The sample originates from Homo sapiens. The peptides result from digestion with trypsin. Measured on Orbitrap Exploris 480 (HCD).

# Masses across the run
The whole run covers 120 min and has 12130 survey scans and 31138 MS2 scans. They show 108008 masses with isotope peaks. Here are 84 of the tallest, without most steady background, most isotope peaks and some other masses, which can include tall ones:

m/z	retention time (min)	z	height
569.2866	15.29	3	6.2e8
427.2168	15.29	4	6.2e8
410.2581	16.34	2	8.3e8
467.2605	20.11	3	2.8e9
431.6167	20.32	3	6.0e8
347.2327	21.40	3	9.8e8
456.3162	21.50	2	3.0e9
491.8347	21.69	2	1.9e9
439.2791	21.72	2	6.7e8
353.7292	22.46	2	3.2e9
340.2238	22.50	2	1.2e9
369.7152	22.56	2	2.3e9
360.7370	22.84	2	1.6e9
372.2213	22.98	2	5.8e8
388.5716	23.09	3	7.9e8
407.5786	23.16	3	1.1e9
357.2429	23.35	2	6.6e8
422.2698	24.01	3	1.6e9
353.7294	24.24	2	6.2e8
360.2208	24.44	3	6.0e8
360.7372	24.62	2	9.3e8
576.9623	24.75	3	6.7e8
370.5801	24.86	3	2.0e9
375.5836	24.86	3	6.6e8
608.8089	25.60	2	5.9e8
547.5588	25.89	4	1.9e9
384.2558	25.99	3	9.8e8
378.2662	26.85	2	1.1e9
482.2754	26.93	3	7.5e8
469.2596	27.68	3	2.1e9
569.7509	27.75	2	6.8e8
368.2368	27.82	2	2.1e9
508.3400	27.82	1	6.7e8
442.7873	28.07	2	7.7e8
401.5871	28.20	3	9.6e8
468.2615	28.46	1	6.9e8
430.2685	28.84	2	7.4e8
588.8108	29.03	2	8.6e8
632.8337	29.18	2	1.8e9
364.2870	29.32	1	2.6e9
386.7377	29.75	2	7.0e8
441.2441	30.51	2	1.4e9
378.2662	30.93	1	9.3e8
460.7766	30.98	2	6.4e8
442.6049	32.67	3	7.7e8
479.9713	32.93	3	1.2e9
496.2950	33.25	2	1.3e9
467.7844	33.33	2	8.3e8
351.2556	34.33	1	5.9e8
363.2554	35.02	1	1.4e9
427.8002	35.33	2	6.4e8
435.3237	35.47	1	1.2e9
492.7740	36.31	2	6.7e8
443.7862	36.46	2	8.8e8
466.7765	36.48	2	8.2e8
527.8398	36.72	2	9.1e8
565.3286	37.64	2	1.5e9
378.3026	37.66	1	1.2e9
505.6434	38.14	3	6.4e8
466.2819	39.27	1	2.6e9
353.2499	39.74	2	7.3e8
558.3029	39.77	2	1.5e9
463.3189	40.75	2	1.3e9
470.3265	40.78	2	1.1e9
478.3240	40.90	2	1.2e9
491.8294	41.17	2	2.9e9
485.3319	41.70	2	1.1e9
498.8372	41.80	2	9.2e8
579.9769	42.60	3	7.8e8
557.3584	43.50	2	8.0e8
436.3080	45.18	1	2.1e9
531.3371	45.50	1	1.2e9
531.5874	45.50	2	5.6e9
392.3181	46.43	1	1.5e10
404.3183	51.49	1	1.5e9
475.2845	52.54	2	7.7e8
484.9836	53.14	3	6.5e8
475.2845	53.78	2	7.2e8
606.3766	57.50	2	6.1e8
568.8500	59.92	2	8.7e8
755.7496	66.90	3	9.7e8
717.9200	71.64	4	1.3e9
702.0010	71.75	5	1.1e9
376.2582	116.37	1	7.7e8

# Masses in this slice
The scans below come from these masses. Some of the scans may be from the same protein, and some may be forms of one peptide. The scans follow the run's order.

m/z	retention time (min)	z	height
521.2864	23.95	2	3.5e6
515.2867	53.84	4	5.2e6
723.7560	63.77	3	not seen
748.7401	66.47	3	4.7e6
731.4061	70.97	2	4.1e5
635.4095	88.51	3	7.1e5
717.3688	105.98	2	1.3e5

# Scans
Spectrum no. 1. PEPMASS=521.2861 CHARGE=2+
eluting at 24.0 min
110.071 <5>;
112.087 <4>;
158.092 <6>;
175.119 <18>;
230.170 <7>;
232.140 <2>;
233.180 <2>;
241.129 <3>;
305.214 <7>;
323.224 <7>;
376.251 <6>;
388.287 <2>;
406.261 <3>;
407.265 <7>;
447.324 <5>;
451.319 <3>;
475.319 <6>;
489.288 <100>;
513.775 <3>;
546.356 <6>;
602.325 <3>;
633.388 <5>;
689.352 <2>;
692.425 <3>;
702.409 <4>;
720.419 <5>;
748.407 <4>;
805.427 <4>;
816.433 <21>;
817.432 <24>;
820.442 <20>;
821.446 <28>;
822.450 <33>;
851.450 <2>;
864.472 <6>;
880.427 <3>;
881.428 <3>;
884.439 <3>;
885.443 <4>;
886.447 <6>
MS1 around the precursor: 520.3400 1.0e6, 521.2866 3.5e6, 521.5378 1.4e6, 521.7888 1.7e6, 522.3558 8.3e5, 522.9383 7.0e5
First choice: (+304.21)-AVASSM(+15.99)R [secure]
Peaks accounted for:
110.071 <5> = none;
112.087 <4> = immonium R-NH3;
158.092 <6> = y1-NH3;
175.119 <18> = y1;
230.170 <7> = none;
232.140 <2> = none;
233.180 <2> = none;
241.129 <3> = none;
305.214 <7> = tag ion;
323.224 <7> = none;
376.251 <6> = b1;
388.287 <2> = none;
406.261 <3> = none;
407.265 <7> = none;
447.324 <5> = a2;
451.319 <3> = none;
475.319 <6> = b2;
489.288 <100> = p-CH4SO^2;
513.775 <3> = none;
546.356 <6> = b3;
602.325 <3> = y6-CH4SO;
633.388 <5> = b4;
689.352 <2> = none;
692.425 <3> = a5;
702.409 <4> = b5-H2O;
720.419 <5> = b5;
748.407 <4> = none;
805.427 <4> = none;
816.433 <21> = none;
817.432 <24> = none;
820.442 <20> = none;
821.446 <28> = none;
822.450 <33> = none;
851.450 <2> = none;
864.472 <6> = none;
880.427 <3> = none;
881.428 <3> = none;
884.439 <3> = none;
885.443 <4> = none;
886.447 <6> = none

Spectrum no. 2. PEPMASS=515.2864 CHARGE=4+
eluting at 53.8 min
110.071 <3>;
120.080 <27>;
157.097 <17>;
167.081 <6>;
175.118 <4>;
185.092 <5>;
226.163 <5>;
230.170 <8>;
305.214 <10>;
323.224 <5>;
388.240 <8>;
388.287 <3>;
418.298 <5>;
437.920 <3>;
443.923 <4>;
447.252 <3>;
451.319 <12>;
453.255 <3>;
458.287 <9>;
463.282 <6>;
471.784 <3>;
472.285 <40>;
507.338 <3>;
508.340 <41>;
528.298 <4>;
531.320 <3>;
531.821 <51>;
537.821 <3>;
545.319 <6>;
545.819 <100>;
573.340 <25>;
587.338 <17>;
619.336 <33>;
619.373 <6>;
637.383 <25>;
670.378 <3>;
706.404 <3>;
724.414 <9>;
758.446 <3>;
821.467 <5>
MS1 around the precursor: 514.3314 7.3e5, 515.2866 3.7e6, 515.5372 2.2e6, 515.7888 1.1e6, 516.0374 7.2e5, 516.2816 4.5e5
First choice: (+304.21)-LSNRPAFM(+15.99)PSEGK(+304.21) [favoured] or (+304.21)-ISNRPAFM(+15.99)PSEGK(+304.21) [outside chance]
These differ only by I and L, which have the same mass.
Fragments explained for the first candidate:
110.071 <3> = none;
120.080 <27> = immonium F;
157.097 <17> = internal PS-CO;
167.081 <6> = internal PS-H2O;
175.118 <4> = none;
185.092 <5> = internal PS;
226.163 <5> = y1^2;
230.170 <8> = none;
305.214 <10> = tag ion;
323.224 <5> = none;
388.240 <8> = b4^2;
388.287 <3> = none;
418.298 <5> = b1;
437.920 <3> = none;
443.923 <4> = none;
447.252 <3> = none;
451.319 <12> = y1;
453.255 <3> = none;
458.287 <9> = none;
463.282 <6> = b6-H2O^2;
471.784 <3> = none;
472.285 <40> = b6^2;
507.338 <3> = none;
508.340 <41> = y2;
528.298 <4> = none;
531.320 <3> = none;
531.821 <51> = none;
537.821 <3> = none;
545.319 <6> = none;
545.819 <100> = b7^2;
573.340 <25> = none;
587.338 <17> = none;
619.336 <33> = b8^2;
619.373 <6> = b3;
637.383 <25> = y3;
670.378 <3> = none;
706.404 <3> = y4-H2O;
724.414 <9> = y4;
758.446 <3> = b4-NH3;
821.467 <5> = y5

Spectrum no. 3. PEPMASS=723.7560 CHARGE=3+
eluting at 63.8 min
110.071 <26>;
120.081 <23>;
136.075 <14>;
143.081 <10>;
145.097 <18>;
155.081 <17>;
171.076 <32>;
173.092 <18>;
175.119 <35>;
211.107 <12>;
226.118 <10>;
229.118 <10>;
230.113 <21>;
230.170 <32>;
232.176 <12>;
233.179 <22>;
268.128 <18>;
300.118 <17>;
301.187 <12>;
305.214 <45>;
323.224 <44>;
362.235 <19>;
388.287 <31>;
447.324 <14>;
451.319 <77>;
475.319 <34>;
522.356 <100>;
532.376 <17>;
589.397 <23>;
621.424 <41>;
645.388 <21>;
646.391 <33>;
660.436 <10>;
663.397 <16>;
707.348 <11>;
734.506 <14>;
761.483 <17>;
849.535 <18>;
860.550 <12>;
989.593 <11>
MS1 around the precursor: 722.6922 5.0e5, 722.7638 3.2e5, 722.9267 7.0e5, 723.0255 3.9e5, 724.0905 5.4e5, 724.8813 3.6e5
First choice: TAGVK(+304.21)VETTEDLVAK(+304.21) [secure]
Peaks accounted for:
110.071 <26> = none;
120.081 <23> = none;
136.075 <14> = none;
143.081 <10> = none;
145.097 <18> = a2;
155.081 <17> = b2-H2O;
171.076 <32> = none;
173.092 <18> = b2;
175.119 <35> = none;
211.107 <12> = none;
226.118 <10> = none;
229.118 <10> = none;
230.113 <21> = b3;
230.170 <32> = none;
232.176 <12> = none;
233.179 <22> = none;
268.128 <18> = none;
300.118 <17> = none;
301.187 <12> = none;
305.214 <45> = tag ion;
323.224 <44> = none;
362.235 <19> = none;
388.287 <31> = none;
447.324 <14> = none;
451.319 <77> = y1;
475.319 <34> = none;
522.356 <100> = y2;
532.376 <17> = none;
589.397 <23> = internal GVK(+304.21);
621.424 <41> = y3;
645.388 <21> = none;
646.391 <33> = none;
660.436 <10> = internal AGVK(+304.21);
663.397 <16> = none;
707.348 <11> = none;
734.506 <14> = y4;
761.483 <17> = b5;
849.535 <18> = y5;
860.550 <12> = b6;
989.593 <11> = b7

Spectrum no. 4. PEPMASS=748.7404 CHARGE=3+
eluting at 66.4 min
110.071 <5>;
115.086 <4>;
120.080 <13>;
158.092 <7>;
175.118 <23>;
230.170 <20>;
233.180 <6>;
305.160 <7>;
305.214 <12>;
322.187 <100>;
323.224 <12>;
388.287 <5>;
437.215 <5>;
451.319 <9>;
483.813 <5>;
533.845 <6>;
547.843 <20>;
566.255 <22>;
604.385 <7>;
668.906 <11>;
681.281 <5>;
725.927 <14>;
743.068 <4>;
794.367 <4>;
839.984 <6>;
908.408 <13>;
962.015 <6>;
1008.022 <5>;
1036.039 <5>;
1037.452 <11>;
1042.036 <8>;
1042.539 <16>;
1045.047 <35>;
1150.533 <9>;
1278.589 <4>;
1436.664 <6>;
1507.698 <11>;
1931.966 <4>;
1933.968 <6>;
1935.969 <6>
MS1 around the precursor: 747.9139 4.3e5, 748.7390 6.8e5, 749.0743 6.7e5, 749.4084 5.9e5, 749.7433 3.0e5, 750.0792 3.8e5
First choice: (+304.21)-K(+304.21)AGTQIENIDEDFR [secure]
Peaks accounted for:
110.071 <5> = none;
115.086 <4> = none;
120.080 <13> = immonium F;
158.092 <7> = y1-NH3;
175.118 <23> = y1;
230.170 <20> = none;
233.180 <6> = none;
305.160 <7> = y2-NH3;
305.214 <12> = tag ion;
322.187 <100> = y2;
323.224 <12> = none;
388.287 <5> = none;
437.215 <5> = y3;
451.319 <9> = none;
483.813 <5> = b4^2;
533.845 <6> = none;
547.843 <20> = b5^2;
566.255 <22> = y4;
604.385 <7> = b6^2;
668.906 <11> = b7^2;
681.281 <5> = y5;
725.927 <14> = b8^2;
743.068 <4> = p-NH3^3;
794.367 <4> = y6;
839.984 <6> = b10^2;
908.408 <13> = y7;
962.015 <6> = b12^2;
1008.022 <5> = none;
1036.039 <5> = none;
1037.452 <11> = y8;
1042.036 <8> = none;
1042.539 <16> = none;
1045.047 <35> = none;
1150.533 <9> = y9;
1278.589 <4> = y10;
1436.664 <6> = y12;
1507.698 <11> = y13;
1931.966 <4> = none;
1933.968 <6> = none;
1935.969 <6> = none

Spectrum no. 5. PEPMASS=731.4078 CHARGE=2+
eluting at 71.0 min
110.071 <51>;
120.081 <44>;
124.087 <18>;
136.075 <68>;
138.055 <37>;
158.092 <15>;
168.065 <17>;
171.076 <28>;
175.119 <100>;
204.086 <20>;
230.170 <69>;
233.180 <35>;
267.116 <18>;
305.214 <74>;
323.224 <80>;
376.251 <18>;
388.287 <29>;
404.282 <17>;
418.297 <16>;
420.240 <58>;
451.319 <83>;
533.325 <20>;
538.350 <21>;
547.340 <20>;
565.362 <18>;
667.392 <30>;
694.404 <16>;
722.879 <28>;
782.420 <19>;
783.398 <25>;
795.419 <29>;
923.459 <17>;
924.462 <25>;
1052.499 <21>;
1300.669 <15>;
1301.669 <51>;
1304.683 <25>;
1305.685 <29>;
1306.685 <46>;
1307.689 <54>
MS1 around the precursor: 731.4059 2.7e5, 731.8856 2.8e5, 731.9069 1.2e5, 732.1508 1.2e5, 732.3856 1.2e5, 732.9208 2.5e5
First choice: (+304.21)-DIFDESK(+304.21) [secure]
Peaks accounted for:
110.071 <51> = none;
120.081 <44> = immonium F;
124.087 <18> = none;
136.075 <68> = none;
138.055 <37> = none;
158.092 <15> = none;
168.065 <17> = none;
171.076 <28> = none;
175.119 <100> = none;
204.086 <20> = none;
230.170 <69> = none;
233.180 <35> = none;
267.116 <18> = none;
305.214 <74> = tag ion;
323.224 <80> = none;
376.251 <18> = none;
388.287 <29> = none;
404.282 <17> = none;
418.297 <16> = none;
420.240 <58> = b1;
451.319 <83> = y1;
533.325 <20> = b2;
538.350 <21> = y2;
547.340 <20> = none;
565.362 <18> = none;
667.392 <30> = y3;
694.404 <16> = none;
722.879 <28> = none;
782.420 <19> = y4;
783.398 <25> = none;
795.419 <29> = b4;
923.459 <17> = none;
924.462 <25> = b5;
1052.499 <21> = none;
1300.669 <15> = none;
1301.669 <51> = none;
1304.683 <25> = none;
1305.685 <29> = none;
1306.685 <46> = none;
1307.689 <54> = none

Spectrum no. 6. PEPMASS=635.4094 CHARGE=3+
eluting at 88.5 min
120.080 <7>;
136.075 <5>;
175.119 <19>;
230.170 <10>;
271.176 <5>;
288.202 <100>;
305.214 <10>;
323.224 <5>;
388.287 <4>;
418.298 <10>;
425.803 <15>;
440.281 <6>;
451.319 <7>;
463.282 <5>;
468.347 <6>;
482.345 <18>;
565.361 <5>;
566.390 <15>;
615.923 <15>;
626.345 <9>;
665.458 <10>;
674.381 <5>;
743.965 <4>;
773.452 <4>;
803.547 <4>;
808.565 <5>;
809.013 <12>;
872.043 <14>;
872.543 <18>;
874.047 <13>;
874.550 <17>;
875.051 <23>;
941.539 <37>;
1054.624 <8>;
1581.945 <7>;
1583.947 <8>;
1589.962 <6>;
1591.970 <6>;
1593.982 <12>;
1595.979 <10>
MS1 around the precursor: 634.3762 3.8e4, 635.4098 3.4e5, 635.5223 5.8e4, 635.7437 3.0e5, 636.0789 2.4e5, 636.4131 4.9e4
First choice: (+304.21)-LK(+304.21)LPAVVTADLR [secure]
Peaks accounted for:
120.080 <7> = none;
136.075 <5> = none;
175.119 <19> = y1;
230.170 <10> = none;
271.176 <5> = y2-NH3;
288.202 <100> = y2;
305.214 <10> = tag ion;
323.224 <5> = none;
388.287 <4> = none;
418.298 <10> = b1;
425.803 <15> = b2^2;
440.281 <6> = none;
451.319 <7> = none;
463.282 <5> = none;
468.347 <6> = none;
482.345 <18> = b3^2;
565.361 <5> = none;
566.390 <15> = b5^2;
615.923 <15> = b6^2;
626.345 <9> = none;
665.458 <10> = b7^2;
674.381 <5> = y6;
743.965 <4> = y11^2;
773.452 <4> = y7;
803.547 <4> = none;
808.565 <5> = none;
809.013 <12> = b10^2;
872.043 <14> = none;
872.543 <18> = none;
874.047 <13> = none;
874.550 <17> = none;
875.051 <23> = none;
941.539 <37> = y9;
1054.624 <8> = y10;
1581.945 <7> = none;
1583.947 <8> = none;
1589.962 <6> = none;
1591.970 <6> = none;
1593.982 <12> = none;
1595.979 <10> = none

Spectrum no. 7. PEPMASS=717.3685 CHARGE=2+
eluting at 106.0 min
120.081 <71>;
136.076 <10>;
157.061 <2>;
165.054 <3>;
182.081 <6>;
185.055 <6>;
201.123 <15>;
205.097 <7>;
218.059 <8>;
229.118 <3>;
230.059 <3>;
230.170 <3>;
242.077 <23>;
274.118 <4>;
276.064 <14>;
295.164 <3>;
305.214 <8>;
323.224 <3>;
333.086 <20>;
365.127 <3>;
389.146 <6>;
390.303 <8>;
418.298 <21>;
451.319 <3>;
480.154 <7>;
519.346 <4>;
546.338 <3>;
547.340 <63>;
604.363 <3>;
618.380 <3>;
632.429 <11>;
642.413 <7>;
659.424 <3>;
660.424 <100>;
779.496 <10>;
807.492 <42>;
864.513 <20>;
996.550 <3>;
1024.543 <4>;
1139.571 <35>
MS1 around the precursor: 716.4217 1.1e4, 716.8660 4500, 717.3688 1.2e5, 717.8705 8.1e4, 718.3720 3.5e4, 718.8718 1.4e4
First choice: (+304.21)-LELFGC(+57.02)DIY [secure]
Peaks accounted for:
120.081 <71> = immonium F;
136.076 <10> = immonium Y;
157.061 <2> = none;
165.054 <3> = none;
182.081 <6> = y1;
185.055 <6> = none;
201.123 <15> = internal DI-CO;
205.097 <7> = internal FG;
218.059 <8> = internal GC(+57.02);
229.118 <3> = internal DI;
230.059 <3> = none;
230.170 <3> = none;
242.077 <23> = none;
274.118 <4> = none;
276.064 <14> = internal C(+57.02)D;
295.164 <3> = y2;
305.214 <8> = tag ion;
323.224 <3> = none;
333.086 <20> = internal GC(+57.02)D;
365.127 <3> = internal FGC(+57.02);
389.146 <6> = internal C(+57.02)DI;
390.303 <8> = a1;
418.298 <21> = b1;
451.319 <3> = none;
480.154 <7> = internal FGC(+57.02)D;
519.346 <4> = a2;
546.338 <3> = none;
547.340 <63> = b2;
604.363 <3> = none;
618.380 <3> = none;
632.429 <11> = a3;
642.413 <7> = b3-H2O;
659.424 <3> = none;
660.424 <100> = b3;
779.496 <10> = a4;
807.492 <42> = b4;
864.513 <20> = b5;
996.550 <3> = a6;
1024.543 <4> = b6;
1139.571 <35> = b7

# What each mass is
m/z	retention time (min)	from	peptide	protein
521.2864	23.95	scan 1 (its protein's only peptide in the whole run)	(+304.21)-AVASSM(+15.99)R	SNX7 (rests on one peptide)
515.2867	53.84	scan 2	(+304.21)-LSNRPAFM(+15.99)PSEGK(+304.21) (I or L uncertain)	ACTN4 (or a close relative)
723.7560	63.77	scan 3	TAGVK(+304.21)VETTEDLVAK(+304.21)	ETFB
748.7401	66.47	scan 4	(+304.21)-K(+304.21)AGTQIENIDEDFR	ACTN4
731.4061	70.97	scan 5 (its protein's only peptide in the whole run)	(+304.21)-DIFDESK(+304.21)	SERPINB7 (rests on one peptide)
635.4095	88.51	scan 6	(+304.21)-LK(+304.21)LPAVVTADLR	ETFB
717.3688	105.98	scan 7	(+304.21)-LELFGC(+57.02)DIY	F5

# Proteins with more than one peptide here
- Scans 2 and 4: 2 peptides of Alpha-actinin-4 (ACTN4, O43707). These scans cover residues 66-79 and 366-378 of its 911 residues. 1 of the peptides could also come from a close relative.
- Scans 3 and 6: 2 peptides of Electron transfer flavoprotein subunit beta (ETFB, P38117). These scans cover residues 175-186 and 234-248 of its 255 residues.